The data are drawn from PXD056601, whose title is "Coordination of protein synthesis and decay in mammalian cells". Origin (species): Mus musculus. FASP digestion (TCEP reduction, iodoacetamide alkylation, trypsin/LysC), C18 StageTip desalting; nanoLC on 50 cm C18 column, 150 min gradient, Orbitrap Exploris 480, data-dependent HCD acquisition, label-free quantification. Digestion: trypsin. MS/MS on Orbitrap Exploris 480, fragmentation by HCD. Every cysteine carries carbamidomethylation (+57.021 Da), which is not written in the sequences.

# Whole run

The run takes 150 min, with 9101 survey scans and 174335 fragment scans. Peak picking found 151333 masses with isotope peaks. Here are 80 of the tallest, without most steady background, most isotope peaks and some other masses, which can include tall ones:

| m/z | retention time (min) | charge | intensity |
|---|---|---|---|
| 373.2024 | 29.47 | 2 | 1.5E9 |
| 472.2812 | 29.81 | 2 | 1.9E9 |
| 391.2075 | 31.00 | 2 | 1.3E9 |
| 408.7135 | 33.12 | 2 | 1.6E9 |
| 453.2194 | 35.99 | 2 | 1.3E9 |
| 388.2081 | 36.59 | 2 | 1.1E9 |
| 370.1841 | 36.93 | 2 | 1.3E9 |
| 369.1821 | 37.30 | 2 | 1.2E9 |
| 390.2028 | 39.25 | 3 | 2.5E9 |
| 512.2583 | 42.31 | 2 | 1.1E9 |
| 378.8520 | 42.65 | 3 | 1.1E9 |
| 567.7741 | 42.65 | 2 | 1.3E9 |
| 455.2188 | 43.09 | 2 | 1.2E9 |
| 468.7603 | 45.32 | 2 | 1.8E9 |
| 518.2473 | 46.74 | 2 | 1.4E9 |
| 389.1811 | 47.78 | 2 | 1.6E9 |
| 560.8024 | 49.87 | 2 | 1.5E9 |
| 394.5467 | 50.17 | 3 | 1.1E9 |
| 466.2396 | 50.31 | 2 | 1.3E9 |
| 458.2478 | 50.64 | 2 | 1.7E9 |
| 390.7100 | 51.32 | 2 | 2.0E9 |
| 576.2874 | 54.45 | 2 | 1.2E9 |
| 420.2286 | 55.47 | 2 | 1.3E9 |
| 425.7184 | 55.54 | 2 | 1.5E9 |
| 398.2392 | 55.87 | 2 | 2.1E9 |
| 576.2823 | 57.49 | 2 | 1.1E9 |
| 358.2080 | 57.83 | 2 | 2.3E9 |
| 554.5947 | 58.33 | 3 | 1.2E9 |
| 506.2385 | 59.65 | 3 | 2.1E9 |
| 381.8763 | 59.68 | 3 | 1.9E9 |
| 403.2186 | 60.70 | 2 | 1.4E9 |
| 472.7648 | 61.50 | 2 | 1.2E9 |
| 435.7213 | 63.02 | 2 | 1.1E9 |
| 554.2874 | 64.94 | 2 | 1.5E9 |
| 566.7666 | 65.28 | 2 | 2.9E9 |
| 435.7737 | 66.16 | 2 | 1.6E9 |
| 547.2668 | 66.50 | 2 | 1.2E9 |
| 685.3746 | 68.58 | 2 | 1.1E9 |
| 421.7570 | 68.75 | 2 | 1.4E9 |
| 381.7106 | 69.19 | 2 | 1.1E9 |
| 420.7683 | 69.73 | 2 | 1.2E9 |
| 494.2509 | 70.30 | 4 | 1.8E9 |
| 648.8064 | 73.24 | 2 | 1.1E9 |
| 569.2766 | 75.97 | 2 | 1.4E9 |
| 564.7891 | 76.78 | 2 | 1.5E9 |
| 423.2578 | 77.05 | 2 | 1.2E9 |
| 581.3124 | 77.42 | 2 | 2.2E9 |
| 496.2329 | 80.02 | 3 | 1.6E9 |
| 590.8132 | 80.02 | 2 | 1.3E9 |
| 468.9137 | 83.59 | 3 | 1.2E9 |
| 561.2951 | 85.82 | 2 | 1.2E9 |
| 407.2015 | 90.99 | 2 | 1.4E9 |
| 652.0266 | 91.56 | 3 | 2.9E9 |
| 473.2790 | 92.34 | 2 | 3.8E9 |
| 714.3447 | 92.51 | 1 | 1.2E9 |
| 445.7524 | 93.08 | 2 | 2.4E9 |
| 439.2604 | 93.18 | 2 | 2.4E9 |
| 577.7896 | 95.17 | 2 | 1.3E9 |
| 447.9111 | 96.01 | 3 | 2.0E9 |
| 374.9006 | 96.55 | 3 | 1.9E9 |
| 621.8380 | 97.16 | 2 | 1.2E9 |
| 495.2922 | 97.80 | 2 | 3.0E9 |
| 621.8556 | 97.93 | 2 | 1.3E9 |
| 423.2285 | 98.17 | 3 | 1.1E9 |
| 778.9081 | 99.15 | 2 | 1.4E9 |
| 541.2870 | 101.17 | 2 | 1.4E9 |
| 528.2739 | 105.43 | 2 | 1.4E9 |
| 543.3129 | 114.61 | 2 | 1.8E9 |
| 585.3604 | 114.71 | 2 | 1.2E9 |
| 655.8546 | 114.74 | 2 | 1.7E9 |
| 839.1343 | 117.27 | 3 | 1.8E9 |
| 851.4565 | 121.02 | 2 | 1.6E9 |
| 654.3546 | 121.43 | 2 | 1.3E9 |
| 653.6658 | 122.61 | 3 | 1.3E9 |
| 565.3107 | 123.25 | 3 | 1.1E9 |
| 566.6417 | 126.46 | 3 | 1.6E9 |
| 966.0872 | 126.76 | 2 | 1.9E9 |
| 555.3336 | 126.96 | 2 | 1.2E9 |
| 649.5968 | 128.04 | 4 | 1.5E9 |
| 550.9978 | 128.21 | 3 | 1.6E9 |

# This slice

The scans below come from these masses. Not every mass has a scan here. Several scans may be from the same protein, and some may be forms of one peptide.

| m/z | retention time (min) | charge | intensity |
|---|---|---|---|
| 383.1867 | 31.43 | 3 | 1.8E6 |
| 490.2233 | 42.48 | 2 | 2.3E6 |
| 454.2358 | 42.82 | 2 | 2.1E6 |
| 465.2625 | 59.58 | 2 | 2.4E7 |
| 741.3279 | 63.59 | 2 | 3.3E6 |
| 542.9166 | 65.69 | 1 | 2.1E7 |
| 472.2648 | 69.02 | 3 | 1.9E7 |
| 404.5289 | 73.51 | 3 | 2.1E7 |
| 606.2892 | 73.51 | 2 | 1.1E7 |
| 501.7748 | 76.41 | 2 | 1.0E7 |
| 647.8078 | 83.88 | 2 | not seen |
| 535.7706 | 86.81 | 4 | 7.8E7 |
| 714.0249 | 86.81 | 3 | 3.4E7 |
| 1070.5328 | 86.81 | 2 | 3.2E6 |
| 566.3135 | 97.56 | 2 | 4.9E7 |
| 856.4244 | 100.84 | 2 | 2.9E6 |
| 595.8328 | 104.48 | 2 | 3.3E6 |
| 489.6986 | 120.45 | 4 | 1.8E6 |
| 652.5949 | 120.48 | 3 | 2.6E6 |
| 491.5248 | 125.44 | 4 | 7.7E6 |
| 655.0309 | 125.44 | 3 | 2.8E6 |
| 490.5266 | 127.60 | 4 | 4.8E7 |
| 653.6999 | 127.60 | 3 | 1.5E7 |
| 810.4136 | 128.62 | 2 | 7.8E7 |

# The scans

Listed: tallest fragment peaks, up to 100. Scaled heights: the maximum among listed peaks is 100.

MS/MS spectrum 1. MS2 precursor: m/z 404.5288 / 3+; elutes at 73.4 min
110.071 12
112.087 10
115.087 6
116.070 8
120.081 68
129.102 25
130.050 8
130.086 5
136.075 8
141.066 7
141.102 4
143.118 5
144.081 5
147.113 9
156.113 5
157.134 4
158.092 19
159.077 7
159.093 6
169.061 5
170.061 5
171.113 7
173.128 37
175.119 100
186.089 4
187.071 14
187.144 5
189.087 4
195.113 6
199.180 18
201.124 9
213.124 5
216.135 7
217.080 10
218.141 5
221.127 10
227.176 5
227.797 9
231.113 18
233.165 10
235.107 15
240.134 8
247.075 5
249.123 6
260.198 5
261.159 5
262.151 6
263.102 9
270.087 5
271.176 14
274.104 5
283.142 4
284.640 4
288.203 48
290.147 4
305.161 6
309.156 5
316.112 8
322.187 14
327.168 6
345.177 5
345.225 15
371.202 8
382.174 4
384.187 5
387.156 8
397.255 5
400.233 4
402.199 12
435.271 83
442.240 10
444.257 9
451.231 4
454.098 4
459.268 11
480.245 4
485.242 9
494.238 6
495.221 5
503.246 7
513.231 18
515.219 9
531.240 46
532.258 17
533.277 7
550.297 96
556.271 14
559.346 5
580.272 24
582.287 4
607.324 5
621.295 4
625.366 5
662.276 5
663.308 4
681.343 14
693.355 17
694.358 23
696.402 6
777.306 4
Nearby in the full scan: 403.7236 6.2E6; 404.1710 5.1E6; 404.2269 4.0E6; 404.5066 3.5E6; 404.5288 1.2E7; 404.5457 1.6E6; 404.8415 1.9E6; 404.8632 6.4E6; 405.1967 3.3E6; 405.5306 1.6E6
Fragment matches:
R-NH3 immonium: 112.087
F immonium: 120.081
y1-NH3: 158.092
int. EG-CO: 159.077
int. EG-H2O: 169.061
y1: 175.119
int. EG: 187.071
int. SE-CO: 189.087
b2: 216.135
int. SE: 217.080
y3++: 218.141
int. FL-CO: 233.165
int. DF-CO: 235.107
int. MD: 247.075
int. FL: 261.159
int. DF: 263.102
y2-NH3: 271.176
int. SEG: 274.104
y2: 288.203
int. EGE: 316.112
b3-H2O: 327.168
b3: 345.177
b4-H2O: 384.187
b4: 402.199
y3: 435.271
a5: 503.246
b5-H2O: 513.231
b5: 531.240
y4-NH3: 533.277
y4: 550.297
b6: 662.276
y5: 681.343
b7: 777.306
Best candidate: KSEGEMDFLR
Estimated confidence: very strong

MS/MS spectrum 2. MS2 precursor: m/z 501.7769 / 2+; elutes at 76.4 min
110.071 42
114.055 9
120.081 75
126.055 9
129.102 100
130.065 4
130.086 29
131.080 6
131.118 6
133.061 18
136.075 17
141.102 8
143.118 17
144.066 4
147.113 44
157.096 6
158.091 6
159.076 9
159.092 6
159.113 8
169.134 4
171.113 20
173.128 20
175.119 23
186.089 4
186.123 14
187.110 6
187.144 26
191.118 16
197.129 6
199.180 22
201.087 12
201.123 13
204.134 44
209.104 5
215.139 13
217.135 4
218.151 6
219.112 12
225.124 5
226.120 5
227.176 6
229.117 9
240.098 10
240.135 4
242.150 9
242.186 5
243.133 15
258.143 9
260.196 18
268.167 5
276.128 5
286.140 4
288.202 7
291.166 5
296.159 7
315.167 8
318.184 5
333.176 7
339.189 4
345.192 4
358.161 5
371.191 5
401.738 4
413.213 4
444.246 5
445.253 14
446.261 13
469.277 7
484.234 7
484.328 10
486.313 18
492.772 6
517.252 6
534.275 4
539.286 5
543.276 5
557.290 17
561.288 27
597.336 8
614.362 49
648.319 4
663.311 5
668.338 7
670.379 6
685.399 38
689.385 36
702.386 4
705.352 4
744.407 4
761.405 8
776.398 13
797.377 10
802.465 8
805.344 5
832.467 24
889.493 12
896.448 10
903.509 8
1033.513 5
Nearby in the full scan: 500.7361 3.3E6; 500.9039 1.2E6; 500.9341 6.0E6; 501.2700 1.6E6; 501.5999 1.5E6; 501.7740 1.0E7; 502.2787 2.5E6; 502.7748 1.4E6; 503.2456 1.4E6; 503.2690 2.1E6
Fragment matches:
b1: 114.055
y1-H2O: 129.102
y1-NH3: 130.086
y1: 147.113
y2-H2O: 186.123
y2-NH3: 187.110
b2: 201.087
y2: 204.134
b3-H2O: 296.159
y3-H2O: 315.167
y3: 333.176
y6++: 345.192
int. DLE: 358.161
y7++: 401.738
int. SLKD: 444.246
y8++: 445.253
y4: 446.261
parent-H2O++: 492.772
b5-H2O: 539.286
y5-H2O: 543.276
b5: 557.290
y5: 561.288
b6: 670.379
y6: 689.385
y7: 802.465
y8: 889.493
Best candidate: [+42.0106]-ASLKDLEGK
Estimated confidence: very strong

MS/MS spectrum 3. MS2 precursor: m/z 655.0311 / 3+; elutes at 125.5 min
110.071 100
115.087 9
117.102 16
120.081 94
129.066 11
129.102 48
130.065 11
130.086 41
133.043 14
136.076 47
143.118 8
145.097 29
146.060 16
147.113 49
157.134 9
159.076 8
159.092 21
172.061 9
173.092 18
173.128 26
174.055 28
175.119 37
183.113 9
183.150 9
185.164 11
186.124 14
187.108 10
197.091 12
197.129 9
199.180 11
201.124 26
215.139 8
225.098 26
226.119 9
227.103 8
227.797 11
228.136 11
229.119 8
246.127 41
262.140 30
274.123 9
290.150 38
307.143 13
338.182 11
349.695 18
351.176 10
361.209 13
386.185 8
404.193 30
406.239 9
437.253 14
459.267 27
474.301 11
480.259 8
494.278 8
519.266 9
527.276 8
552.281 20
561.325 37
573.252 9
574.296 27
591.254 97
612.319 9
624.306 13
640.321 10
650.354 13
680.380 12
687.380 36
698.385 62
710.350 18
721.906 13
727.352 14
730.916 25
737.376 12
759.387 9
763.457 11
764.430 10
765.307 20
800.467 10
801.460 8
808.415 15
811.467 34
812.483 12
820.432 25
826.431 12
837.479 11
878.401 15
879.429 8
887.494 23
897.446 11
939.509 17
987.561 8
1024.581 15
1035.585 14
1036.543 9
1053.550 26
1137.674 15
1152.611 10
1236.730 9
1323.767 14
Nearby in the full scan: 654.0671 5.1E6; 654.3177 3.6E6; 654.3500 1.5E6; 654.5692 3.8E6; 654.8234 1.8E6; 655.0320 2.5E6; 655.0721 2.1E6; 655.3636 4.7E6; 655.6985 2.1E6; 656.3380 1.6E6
Fragment matches:
H immonium: 110.071
y1-H2O: 129.102
y1-NH3: 130.086
y1: 147.113
W immonium: 159.092
y2: 262.140
b2: 290.150
int. LHS: 338.182
y6++: 349.695
int. NVH: 351.176
y3: 361.209
b3-H2O: 386.185
b3: 404.193
y7++: 406.239
int. HSVL: 437.253
y4: 474.301
b9++: 527.276
y5: 561.325
b5: 640.321
y6-H2O: 680.380
y6: 698.385
y13-H2O++: 721.906
b6: 727.352
y13++: 730.916
b7-H2O: 808.415
y7: 811.467
b7: 826.431
y15++: 837.479
b8: 939.509
y9: 1024.581
b9: 1053.550
y10: 1137.674
b10: 1152.611
y11: 1236.730
y12: 1323.767
Best candidate: VW[+3.9949]NVHSVLNVLHSLVDK
Estimated confidence: strong

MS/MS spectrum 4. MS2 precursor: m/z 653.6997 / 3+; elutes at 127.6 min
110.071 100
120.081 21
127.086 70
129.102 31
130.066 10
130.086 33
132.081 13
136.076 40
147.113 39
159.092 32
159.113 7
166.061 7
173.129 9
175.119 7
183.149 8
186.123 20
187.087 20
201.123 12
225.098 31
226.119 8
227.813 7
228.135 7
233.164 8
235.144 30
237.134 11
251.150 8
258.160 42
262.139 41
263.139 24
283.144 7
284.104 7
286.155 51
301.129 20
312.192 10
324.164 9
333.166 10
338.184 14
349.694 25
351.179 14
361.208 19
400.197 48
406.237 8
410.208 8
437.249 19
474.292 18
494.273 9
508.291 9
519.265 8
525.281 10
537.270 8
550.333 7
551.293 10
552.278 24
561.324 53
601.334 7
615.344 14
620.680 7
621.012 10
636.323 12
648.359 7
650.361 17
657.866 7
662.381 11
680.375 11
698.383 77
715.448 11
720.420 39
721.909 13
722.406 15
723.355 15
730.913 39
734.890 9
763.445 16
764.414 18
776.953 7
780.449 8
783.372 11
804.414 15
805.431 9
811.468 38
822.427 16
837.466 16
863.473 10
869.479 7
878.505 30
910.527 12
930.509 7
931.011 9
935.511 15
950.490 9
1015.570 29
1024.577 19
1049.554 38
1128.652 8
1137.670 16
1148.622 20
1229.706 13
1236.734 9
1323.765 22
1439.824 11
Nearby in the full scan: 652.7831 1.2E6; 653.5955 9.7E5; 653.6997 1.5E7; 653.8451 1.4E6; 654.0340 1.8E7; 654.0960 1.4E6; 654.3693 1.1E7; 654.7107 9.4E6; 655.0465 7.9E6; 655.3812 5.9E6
Compared with scan 3, this peptide measures about 3.99 Da lighter. Shared peaks include that scan's y7, y7++, y9, y10, y11, y12, y13++ and y15++. Moved by the same mass: that scan's b2 to 286.155, b3 to 400.197, b5 to 636.323, b6 to 723.355, b7 to 822.427.
Fragment matches:
H immonium: 110.071
y1-H2O: 129.102
y1-NH3: 130.086
y1: 147.113
W immonium: 159.092
int. SL-CO: 173.129
int. SL: 201.123
int. HS: 225.098
int. LN: 228.135
int. VH: 237.134
int. LH: 251.150
a2: 258.160
y2: 262.139
b2: 286.155
int. WN: 301.129
int. VHS: 324.164
int. LHS: 338.184
y6++: 349.694
int. NVH: 351.179
y3: 361.208
b3: 400.197
y7++: 406.237
int. HSVL: 437.249
y4: 474.292
b9++: 525.281
y5: 561.324
y16+++: 620.680
y16+++ M+1: 621.012
b5: 636.323
y12++: 662.381
y6-H2O: 680.375
y6: 698.383
y13-H2O++: 721.909
y13-NH3++: 722.406
b6: 723.355
y13++: 730.913
b13-NH3++: 734.890
y14++: 780.449
b7-H2O: 804.414
y7: 811.468
b7: 822.427
y15++: 837.466
y8: 910.527
y16++: 930.509
y16++ M+1: 931.011
b8: 935.511
y9: 1024.577
b9: 1049.554
y10: 1137.670
b10: 1148.622
y11: 1236.734
y12: 1323.765
Best candidate: VWNVHSVLNVLHSLVDK
Estimated confidence: very strong

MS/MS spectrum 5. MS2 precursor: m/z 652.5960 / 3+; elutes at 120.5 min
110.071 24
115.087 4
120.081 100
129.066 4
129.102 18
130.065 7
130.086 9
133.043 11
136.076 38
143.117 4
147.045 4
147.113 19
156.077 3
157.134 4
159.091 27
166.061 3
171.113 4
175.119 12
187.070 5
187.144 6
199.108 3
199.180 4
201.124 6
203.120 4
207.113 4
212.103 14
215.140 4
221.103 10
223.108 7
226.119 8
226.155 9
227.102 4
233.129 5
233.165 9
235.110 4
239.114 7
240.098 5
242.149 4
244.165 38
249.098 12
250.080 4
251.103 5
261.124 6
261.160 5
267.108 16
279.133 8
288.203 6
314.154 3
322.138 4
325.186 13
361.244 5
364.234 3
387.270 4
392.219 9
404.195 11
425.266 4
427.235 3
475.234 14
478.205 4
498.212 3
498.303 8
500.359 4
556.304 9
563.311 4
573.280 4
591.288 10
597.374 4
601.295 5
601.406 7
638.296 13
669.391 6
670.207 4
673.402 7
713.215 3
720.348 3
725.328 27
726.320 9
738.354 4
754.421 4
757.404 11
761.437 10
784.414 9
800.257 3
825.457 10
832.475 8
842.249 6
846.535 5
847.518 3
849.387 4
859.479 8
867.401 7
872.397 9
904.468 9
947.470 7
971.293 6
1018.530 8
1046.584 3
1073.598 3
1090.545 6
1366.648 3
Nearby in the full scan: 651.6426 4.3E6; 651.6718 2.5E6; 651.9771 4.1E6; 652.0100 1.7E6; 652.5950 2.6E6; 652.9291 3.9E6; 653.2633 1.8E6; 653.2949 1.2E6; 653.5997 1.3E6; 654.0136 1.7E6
Fragment matches:
F immonium: 120.081
y1-H2O: 129.102
y1-NH3: 130.086
C(cam) immonium: 133.043
Y immonium: 136.076
y1: 147.113
y2-H2O: 226.155
y2: 244.165
int. SYA: 322.138
int. PQV: 325.186
y3: 404.195
y4: 475.234
y5: 638.296
b6: 713.215
y6: 725.328
b7: 842.249
y7: 872.397
b8: 971.293
Best candidate: GDPQVYEELFSYACPK and an iron(III) ion in place of three protons (+52.911 Da), position not fixed by the fragments
Estimated confidence: strong

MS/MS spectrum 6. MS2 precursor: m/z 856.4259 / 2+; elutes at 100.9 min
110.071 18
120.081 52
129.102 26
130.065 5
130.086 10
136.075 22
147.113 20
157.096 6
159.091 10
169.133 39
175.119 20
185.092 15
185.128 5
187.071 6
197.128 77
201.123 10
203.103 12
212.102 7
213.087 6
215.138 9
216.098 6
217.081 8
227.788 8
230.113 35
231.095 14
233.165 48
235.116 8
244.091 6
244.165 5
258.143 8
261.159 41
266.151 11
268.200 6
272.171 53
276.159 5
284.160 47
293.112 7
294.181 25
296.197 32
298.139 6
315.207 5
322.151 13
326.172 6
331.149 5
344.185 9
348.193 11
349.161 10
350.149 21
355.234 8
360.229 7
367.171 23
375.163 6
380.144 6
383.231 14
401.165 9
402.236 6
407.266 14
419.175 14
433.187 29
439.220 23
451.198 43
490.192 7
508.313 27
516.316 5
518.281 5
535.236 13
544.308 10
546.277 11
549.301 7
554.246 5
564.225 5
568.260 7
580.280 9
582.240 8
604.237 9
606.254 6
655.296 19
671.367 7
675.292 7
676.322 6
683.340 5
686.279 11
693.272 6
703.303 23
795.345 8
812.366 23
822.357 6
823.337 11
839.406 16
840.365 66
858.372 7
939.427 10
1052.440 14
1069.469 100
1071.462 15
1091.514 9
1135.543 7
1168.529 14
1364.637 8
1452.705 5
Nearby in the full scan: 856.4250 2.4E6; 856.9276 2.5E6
Fragment matches:
H immonium: 110.071
F immonium: 120.081
Y immonium: 136.075
y2-H2O: 212.102
y2-NH3: 213.087
y2: 230.113
a2: 233.165
b2: 261.159
int. SPV-H2O: 266.151
int. SPV: 284.160
int. PVV: 296.197
b3: 348.193
y3-H2O: 349.161
y3-NH3: 350.149
y3: 367.171
int. PNY: 375.163
int. PNYD: 490.192
a5: 516.316
y9++: 535.236
b5: 544.308
y5: 580.280
int. PNYDN: 604.237
int. PNYDNV: 703.303
y7-H2O: 840.365
y7: 858.372
y9-NH3: 1052.440
y9: 1069.469
y10: 1168.529
y12: 1364.637
Best candidate: FLSPVVPNYDNVHPN
Estimated confidence: very strong

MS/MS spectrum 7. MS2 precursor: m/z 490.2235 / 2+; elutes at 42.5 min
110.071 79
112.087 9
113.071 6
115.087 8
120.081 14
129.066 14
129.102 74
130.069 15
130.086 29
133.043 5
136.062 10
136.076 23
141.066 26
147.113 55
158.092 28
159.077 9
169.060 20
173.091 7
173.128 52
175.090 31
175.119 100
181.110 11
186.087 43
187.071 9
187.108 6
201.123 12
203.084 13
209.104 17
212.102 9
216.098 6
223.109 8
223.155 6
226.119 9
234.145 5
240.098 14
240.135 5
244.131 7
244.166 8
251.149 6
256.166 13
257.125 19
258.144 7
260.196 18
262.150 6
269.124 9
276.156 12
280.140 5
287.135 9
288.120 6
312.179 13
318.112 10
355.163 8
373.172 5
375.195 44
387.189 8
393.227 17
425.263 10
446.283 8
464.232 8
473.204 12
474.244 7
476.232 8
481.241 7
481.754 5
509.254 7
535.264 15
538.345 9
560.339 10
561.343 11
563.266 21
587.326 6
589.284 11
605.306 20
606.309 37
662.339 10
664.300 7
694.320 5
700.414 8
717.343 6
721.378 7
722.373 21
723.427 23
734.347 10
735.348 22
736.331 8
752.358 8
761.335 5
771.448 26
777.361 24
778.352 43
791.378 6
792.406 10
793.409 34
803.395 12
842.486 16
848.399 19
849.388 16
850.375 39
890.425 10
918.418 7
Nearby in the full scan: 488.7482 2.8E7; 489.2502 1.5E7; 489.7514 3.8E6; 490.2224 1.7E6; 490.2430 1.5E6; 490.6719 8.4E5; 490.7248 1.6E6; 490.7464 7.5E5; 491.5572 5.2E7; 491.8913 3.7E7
Fragment matches:
y1-H2O: 129.102
y1-NH3: 130.086
y1: 147.113
a2: 175.090
b2: 203.084
y2-H2O: 258.144
y2: 276.156
b3: 318.112
y3-H2O: 387.189
y4: 476.232
y5: 563.266
y6: 662.339
y7: 777.361
y8: 848.399
Best candidate: MADVSAEEK
Estimated confidence: very strong

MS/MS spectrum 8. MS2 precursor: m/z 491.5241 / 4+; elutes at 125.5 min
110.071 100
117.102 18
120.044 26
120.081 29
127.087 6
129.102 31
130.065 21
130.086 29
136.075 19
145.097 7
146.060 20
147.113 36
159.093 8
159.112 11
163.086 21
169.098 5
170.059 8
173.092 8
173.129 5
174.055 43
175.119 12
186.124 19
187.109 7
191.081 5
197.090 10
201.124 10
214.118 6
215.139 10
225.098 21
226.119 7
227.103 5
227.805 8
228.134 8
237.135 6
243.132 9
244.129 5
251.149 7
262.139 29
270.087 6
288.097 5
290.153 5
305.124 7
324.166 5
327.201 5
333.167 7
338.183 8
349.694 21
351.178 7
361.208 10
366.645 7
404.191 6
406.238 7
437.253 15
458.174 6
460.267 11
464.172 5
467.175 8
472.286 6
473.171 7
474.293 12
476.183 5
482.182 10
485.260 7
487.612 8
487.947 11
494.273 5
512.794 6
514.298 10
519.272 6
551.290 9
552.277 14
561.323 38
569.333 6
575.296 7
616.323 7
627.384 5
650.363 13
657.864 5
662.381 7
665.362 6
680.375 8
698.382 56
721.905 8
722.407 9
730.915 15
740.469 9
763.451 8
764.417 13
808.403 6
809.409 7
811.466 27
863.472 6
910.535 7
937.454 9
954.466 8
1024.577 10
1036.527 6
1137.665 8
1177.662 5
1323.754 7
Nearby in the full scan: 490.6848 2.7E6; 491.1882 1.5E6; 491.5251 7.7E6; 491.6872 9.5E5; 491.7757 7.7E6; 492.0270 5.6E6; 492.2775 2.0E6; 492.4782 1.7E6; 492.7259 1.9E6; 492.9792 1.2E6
Same neutral mass as scan 3, at another charge and at about the same time. Shared peaks include scan 3's y6, y6++, y7, y7++, y9, y10, y12 and y13++.
Fragment matches:
H immonium: 110.071
y1-H2O: 129.102
y1-NH3: 130.086
y1: 147.113
W immonium: 159.093
int. SV-CO: 159.112
int. SV-H2O: 169.098
int. SL-CO: 173.129
int. NV-CO: 186.124
int. SV: 187.109
int. SL: 201.124
int. NV: 214.118
int. HS: 225.098
int. LN: 228.134
int. VH: 237.135
y2-H2O: 244.129
int. LH: 251.149
y2: 262.139
int. W[+3.9949]N: 305.124
int. VHS: 324.166
int. VLN: 327.201
int. LHS: 338.183
y6++: 349.694
int. NVH: 351.178
y3: 361.208
b3: 404.191
y7++: 406.238
int. HSVL: 437.253
y4: 474.293
y13+++: 487.612
y13+++ M+1: 487.947
y9++: 512.794
y5: 561.323
y10++: 569.333
y12++: 662.381
y6-H2O: 680.375
y6: 698.382
y13-H2O++: 721.905
y13-NH3++: 722.407
y13++: 730.915
b7-H2O: 808.403
b7-H2O M+1: 809.409
y7: 811.466
y8: 910.535
y9: 1024.577
b9-NH3: 1036.527
y10: 1137.665
y12: 1323.754
Best candidate: VW[+3.9949]NVHSVLNVLHSLVDK
Estimated confidence: strong

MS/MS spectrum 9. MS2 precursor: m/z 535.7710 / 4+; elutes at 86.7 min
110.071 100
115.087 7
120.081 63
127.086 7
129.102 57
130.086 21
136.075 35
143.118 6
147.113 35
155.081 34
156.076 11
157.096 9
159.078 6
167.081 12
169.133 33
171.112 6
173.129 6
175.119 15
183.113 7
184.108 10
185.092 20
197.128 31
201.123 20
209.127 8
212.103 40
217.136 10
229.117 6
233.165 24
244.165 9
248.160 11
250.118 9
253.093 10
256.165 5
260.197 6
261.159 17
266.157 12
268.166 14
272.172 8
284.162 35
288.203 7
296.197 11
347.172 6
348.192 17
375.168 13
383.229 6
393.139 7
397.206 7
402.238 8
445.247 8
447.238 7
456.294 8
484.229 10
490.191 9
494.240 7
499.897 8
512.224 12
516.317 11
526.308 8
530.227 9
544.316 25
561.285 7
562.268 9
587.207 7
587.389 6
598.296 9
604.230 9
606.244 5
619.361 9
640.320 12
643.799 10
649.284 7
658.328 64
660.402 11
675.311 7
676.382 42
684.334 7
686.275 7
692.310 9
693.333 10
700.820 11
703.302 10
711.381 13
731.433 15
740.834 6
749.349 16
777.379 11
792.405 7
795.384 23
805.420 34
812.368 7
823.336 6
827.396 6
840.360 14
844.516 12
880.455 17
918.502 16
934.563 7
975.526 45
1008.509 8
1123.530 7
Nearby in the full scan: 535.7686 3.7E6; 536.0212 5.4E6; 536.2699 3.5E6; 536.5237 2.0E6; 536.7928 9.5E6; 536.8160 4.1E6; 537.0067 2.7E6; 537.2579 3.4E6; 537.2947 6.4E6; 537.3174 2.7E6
Compared with scan 6, the neutral mass is about 428.22 Da heavier. Shared peaks include scan 6's b2, b3 and b5. Moved by the same mass, divided by the ion's charge: scan 6's y2 to 658.328 (y5 here), y3 to 795.384 (y6 here), y5 to 1008.509 (y8 here), y9++ to 749.349 (y12++ here).
Fragment matches:
H immonium: 110.071
F immonium: 120.081
y1-H2O: 129.102
y1-NH3: 130.086
Y immonium: 136.075
y1: 147.113
a2: 233.165
b2: 261.159
int. SPV: 284.162
int. PVV: 296.197
b3: 348.192
int. PNY: 375.168
int. SPVV: 383.229
int. NYD: 393.139
b4: 445.247
y3: 447.238
int. PNYD: 490.191
y12+++: 499.897
int. HPNY: 512.224
a5: 516.317
b5-H2O: 526.308
b5: 544.316
y4: 561.285
y9++: 562.268
y15+++: 598.296
y10++: 643.799
y5: 658.328
y11-NH3++: 692.310
y11++: 700.820
int. PNYDNV: 703.302
y12-NH3++: 740.834
y12++: 749.349
y6: 795.384
y8: 1008.509
y9: 1123.530
Best candidate: FLSPVVPNYDNVHPNYHK
Estimated confidence: very strong

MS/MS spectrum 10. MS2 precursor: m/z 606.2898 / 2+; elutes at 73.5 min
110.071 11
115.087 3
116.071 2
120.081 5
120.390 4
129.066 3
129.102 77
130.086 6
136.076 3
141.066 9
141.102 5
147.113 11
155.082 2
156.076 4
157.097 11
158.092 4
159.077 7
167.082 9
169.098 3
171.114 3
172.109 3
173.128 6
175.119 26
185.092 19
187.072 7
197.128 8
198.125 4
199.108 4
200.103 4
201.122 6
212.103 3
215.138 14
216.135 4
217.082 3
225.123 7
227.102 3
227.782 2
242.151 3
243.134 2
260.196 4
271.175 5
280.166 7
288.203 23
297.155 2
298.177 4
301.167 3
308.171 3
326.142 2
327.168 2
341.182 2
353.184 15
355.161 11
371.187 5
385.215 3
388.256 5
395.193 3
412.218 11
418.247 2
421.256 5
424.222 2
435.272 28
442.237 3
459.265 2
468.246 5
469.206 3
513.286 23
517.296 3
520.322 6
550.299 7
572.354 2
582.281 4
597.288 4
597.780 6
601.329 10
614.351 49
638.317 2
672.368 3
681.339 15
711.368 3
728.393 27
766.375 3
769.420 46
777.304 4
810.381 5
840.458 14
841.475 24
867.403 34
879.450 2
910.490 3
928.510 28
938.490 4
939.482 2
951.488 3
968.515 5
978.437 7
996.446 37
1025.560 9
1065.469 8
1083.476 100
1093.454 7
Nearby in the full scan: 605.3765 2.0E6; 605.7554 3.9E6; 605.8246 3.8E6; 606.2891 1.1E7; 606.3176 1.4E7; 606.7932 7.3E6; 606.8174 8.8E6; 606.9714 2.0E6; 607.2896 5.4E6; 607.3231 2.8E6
Same neutral mass as scan 1, at another charge and at about the same time. The peaks in common include that scan's b2, b7, y1, y2, y3, y4 and y5.
Fragment matches:
F immonium: 120.081
y1-NH3: 158.092
y1: 175.119
b2-H2O: 198.125
b2-NH3: 199.108
b2: 216.135
y2-NH3: 271.175
y2: 288.203
b3-H2O: 327.168
y3-NH3: 418.247
y3: 435.272
y4: 550.299
parent-H2O++: 597.288
parent-NH3++: 597.780
y5: 681.339
b7: 777.304
y6: 810.381
y7: 867.403
y8-H2O: 978.437
y8: 996.446
y9-H2O: 1065.469
y9: 1083.476
Best candidate: KSEGEMDFLR
Estimated confidence: very strong
Looks chimeric with: EIQAPAPTDIR [z=2] - b2 243.134, y5 601.329, y6 672.368, y7 769.420, y8 840.458, y9 968.515

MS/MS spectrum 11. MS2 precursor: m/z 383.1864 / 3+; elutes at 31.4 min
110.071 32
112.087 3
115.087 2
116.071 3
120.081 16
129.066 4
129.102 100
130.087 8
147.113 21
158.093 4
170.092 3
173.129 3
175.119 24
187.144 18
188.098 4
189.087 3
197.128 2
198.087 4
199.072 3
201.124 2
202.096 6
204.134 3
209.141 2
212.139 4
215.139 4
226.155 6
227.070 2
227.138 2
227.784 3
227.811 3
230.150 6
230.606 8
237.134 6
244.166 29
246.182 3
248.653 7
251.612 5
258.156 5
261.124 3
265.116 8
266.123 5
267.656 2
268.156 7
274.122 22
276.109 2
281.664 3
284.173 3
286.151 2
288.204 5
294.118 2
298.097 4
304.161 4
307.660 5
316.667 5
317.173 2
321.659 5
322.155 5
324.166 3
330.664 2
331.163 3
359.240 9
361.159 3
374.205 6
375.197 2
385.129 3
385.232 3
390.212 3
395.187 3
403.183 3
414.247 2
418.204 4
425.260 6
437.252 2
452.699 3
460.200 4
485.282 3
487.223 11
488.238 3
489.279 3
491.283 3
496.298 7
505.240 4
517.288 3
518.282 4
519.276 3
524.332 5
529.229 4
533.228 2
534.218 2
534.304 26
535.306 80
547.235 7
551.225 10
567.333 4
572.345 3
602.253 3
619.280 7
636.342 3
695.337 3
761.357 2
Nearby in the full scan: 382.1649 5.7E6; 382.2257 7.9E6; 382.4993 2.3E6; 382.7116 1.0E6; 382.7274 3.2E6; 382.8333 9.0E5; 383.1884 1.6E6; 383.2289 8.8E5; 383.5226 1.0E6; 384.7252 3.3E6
Fragment matches:
H immonium: 110.071
y1-H2O: 129.102
y1-NH3: 130.087
y1: 147.113
b4++: 202.096
y2-H2O: 226.155
y2-NH3: 227.138
b5++: 230.606
y2: 244.166
b6-H2O++: 265.116
b3: 266.123
b6++: 274.122
b7-H2O++: 321.659
b7++: 330.664
b8++: 395.187
b4: 403.183
b9++: 452.699
b5: 460.200
y4: 488.238
b6-H2O: 529.229
b6: 547.235
Best candidate: HGAHGSLEDPK
Estimated confidence: very strong

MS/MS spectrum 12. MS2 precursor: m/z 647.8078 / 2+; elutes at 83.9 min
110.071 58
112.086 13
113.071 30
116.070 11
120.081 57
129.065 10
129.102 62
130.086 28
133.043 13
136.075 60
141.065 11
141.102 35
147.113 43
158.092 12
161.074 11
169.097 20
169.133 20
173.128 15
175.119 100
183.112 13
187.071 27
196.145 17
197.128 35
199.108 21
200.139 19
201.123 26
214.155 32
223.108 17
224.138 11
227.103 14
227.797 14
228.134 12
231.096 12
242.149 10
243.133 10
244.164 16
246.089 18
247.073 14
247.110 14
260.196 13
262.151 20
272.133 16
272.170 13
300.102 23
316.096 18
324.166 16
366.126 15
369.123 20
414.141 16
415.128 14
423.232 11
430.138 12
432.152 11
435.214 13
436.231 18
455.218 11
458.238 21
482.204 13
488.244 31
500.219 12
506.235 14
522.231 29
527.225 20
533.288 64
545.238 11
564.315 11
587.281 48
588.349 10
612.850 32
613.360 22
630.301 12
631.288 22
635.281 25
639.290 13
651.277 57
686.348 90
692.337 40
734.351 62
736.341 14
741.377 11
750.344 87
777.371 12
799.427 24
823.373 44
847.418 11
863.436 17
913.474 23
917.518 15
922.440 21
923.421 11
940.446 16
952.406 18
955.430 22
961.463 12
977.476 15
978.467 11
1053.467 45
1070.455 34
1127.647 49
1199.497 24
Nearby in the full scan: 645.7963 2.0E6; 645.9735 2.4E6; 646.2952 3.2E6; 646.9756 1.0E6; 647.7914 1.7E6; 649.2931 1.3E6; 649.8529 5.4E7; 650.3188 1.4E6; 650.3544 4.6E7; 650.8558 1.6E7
Fragment matches:
R-NH3 immonium: 112.086
F immonium: 120.081
y1-NH3: 158.092
y1: 175.119
a2: 214.155
b2-H2O: 224.138
b2: 242.149
y2: 262.151
b4-NH3: 455.218
y4: 488.244
parent-NH3++: 639.290
y6: 692.337
y7: 823.373
y8: 952.406
y9: 1053.467
Best candidate: QLTEMGFPESR
Estimated confidence: very strong
Looks chimeric with: EGMNIVEAM[+15.9949]ER [z=2] - b2 187.071, b4 432.152, y4 522.231, b5 545.238, y5 651.277, y6 750.344, y8 977.476

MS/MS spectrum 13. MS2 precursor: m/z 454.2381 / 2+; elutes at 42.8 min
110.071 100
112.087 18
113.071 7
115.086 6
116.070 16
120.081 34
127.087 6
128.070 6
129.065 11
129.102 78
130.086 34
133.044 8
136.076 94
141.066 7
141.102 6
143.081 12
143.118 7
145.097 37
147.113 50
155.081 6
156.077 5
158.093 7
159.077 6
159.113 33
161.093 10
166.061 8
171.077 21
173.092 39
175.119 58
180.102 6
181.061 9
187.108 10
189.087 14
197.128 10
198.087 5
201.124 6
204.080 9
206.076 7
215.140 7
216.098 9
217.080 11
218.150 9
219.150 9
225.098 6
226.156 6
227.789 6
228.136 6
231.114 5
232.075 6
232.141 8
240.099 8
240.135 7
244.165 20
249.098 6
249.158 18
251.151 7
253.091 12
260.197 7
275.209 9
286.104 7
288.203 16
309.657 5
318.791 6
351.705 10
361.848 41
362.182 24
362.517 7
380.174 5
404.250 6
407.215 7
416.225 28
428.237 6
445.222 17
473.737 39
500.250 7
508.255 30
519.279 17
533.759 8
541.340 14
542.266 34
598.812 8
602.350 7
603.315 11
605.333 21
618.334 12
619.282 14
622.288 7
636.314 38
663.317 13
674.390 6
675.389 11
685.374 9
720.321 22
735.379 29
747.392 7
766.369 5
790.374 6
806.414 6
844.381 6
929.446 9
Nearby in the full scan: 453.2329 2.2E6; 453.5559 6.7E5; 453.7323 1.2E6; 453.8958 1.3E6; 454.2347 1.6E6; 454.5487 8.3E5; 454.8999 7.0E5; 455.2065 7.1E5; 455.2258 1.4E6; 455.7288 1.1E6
Fragment matches:
R-NH3 immonium: 112.087
a2: 145.097
b2-H2O: 155.081
y1-NH3: 158.093
b2: 173.092
y1: 175.119
a3: 244.165
y5-H2O++: 309.657
y4: 508.255
y5-NH3: 619.282
y5: 636.314
y6: 735.379
y7: 806.414
Best candidate: TAVQTTMR
Estimated confidence: very strong

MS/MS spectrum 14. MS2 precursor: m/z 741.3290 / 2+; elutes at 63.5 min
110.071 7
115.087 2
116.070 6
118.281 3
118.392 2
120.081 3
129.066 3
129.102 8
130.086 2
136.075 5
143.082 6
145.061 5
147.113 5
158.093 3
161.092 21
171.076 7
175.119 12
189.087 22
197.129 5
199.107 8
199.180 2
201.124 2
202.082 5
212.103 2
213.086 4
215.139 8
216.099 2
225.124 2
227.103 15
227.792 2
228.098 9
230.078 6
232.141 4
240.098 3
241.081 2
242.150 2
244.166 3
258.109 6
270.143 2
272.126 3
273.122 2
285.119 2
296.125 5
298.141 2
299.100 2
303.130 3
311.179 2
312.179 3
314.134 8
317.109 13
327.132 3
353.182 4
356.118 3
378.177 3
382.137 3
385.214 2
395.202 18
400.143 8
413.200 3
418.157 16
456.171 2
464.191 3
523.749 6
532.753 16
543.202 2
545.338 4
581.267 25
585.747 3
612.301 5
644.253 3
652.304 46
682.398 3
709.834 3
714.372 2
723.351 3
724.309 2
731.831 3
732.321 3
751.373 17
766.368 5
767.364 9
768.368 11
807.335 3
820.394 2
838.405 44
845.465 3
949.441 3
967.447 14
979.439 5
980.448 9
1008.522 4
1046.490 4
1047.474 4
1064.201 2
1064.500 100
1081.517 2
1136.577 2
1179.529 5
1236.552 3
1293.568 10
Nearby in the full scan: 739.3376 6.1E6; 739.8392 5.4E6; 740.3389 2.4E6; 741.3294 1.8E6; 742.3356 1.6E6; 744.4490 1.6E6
Fragment matches:
int. AG: 129.066
Y immonium: 136.075
int. SG: 145.061
y1-NH3: 158.093
a2: 161.092
b2-H2O: 171.076
y1: 175.119
b2: 189.087
int. PE-CO: 199.107
int. SGG: 202.082
int. DP: 213.086
int. PE: 227.103
b3-H2O: 228.098
int. GGD: 230.078
y2: 232.141
int. AGE-H2O: 240.098
int. AGE: 258.109
b4-H2O: 285.119
int. PES-H2O: 296.125
b4: 303.130
int. PES: 314.134
int. SGGD: 317.109
int. GGDP: 327.132
y3-NH3: 378.177
y3: 395.202
b5-H2O: 400.143
int. PESV: 413.200
b5: 418.157
y10-H2O++: 523.749
y10++: 532.753
y5: 581.267
b7: 644.253
y6: 652.304
parent-H2O++: 732.321
y7: 751.373
y8-H2O: 820.394
y8: 838.405
y9-H2O: 949.441
y9: 967.447
y10-H2O: 1046.490
y10-NH3: 1047.474
y10: 1064.500
y11: 1179.529
y12: 1236.552
y13: 1293.568
Best candidate: TSGGDPESVAGEYGR
Estimated confidence: very strong

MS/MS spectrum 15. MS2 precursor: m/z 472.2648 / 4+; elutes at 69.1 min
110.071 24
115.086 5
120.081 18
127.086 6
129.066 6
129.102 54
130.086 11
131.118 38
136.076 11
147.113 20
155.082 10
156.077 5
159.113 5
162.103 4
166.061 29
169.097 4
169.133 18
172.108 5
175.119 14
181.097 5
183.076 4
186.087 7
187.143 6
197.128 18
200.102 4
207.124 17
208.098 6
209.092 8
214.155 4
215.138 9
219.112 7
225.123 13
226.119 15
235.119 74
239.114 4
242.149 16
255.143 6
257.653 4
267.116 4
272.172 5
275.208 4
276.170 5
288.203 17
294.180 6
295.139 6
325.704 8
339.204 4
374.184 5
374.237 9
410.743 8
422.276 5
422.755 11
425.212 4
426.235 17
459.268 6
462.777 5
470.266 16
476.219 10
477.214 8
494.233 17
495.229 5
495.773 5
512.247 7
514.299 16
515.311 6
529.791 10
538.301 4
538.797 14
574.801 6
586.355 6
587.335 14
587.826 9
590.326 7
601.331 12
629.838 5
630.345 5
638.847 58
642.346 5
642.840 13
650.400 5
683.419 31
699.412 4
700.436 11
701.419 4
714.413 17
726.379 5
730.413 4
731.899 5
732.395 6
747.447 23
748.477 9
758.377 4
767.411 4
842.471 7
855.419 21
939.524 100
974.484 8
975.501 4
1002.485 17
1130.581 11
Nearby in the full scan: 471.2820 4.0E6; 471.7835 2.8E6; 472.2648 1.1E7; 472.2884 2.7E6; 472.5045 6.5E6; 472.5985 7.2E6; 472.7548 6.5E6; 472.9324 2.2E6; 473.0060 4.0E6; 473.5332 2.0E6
Fragment matches: none
Best candidate: none found
A peptide near this m/z would explain some peaks: LQPHPQLSPEIR [z=3] - y1 175.119, b2 242.149, y2 288.203, b3 339.204, y4 514.299, y5 601.331, y6 714.413, y7 842.471, y8 939.524

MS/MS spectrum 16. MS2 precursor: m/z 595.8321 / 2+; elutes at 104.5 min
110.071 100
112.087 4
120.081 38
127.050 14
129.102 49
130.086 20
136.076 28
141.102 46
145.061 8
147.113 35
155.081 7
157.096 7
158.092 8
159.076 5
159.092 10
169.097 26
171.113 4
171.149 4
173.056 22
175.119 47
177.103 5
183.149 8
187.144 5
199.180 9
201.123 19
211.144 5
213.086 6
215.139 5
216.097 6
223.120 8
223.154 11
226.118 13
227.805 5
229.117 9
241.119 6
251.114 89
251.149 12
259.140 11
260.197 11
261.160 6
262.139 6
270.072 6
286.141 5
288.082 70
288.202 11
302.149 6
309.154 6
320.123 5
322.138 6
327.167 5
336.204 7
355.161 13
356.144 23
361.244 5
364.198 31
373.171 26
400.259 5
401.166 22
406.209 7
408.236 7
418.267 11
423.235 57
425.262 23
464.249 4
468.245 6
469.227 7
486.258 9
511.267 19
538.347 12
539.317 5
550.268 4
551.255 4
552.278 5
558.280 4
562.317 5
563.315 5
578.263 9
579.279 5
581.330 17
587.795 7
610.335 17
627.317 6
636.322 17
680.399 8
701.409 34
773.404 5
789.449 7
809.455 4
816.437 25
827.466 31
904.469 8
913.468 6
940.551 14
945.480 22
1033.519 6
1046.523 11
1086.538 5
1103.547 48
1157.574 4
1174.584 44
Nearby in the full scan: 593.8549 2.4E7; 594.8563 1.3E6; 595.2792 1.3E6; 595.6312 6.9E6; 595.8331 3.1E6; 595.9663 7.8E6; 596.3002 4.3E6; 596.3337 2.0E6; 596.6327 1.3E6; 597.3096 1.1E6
Fragment matches:
H immonium: 110.071
F immonium: 120.081
y1-H2O: 129.102
y1-NH3: 130.086
Y immonium: 136.076
y1: 147.113
a2: 223.120
b2: 251.114
y2: 260.197
int. YGT: 322.138
a3: 336.204
y3: 361.244
b3: 364.198
y4-H2O: 400.259
y4: 418.267
b4: 511.267
y5-H2O: 563.315
y5: 581.330
b5: 610.335
y6: 680.399
b6: 773.404
y7-H2O: 809.455
y7: 827.466
y8: 940.551
Best candidate: [+42.0106]-AHIFVYGTLK
Estimated confidence: very strong
Looks chimeric with: GDDLLPAGTEDYIHIR [z=3] - b2 173.056, y1 175.119, b3 288.082, y2 288.202, b4 401.166, y3 425.262, y4 538.347, y5 701.409, y6 816.437, y7 945.480, y8 1046.523, y9 1103.547, y10 1174.584

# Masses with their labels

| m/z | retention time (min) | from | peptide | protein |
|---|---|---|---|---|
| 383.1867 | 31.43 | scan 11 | HGAHGSLEDPK | Ubac1 |
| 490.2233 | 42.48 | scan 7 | MADVSAEEK | Ubac1 |
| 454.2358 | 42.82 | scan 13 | TAVQTTMR | Ubac1 |
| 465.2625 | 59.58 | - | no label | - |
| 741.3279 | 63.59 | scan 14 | TSGGDPESVAGEYGR | Eif3l |
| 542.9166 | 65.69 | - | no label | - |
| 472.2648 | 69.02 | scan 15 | no label | - |
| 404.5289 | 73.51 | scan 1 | KSEGEMDFLR | Eif3l |
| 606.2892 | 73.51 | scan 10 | KSEGEMDFLR | Eif3l |
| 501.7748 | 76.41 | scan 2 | [+42.0106]-ASLKDLEGK | Fabp5 |
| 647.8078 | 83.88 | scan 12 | QLTEMGFPESR | Ubac1 |
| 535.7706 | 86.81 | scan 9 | FLSPVVPNYDNVHPNYHK | Eif3l |
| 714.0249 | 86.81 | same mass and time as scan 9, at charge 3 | FLSPVVPNYDNVHPNYHK | Eif3l |
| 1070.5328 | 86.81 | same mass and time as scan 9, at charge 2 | FLSPVVPNYDNVHPNYHK | Eif3l |
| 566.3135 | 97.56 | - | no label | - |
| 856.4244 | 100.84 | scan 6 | FLSPVVPNYDNVHPN | Eif3l |
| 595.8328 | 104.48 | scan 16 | [+42.0106]-AHIFVYGTLK | Ggact |
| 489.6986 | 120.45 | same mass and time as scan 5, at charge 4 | GDPQVYEELFSYACPK, carrying an iron(III) ion in place of three protons (+52.911 Da) at an undetermined site | Eif3l |
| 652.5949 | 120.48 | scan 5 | GDPQVYEELFSYACPK + an iron(III) ion in place of three protons (+52.911 Da) (site open) | Eif3l |
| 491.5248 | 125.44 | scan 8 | VW[+3.9949]NVHSVLNVLHSLVDK | Eif3l |
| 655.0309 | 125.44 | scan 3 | VW[+3.9949]NVHSVLNVLHSLVDK | Eif3l |
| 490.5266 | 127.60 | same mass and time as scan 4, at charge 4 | VWNVHSVLNVLHSLVDK | Eif3l |
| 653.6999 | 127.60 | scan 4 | VWNVHSVLNVLHSLVDK | Eif3l |
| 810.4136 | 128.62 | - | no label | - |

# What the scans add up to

- Scans 1, 3, 4, 5, 6, 8, 9, 10 and 14: 6 peptides of Eukaryotic translation initiation factor 3 subunit L (Eif3l, Q8QZY1). These scans cover residues 207-216, 221-237, 248-262 and 404-437 of its 564 residues.
- Scans 7, 11, 12 and 13: 4 peptides of Ubiquitin-associated domain-containing protein 1 (Ubac1, Q8VDI7). These scans cover residues 46-56, 103-111, 139-146 and 199-209 of its 409 residues.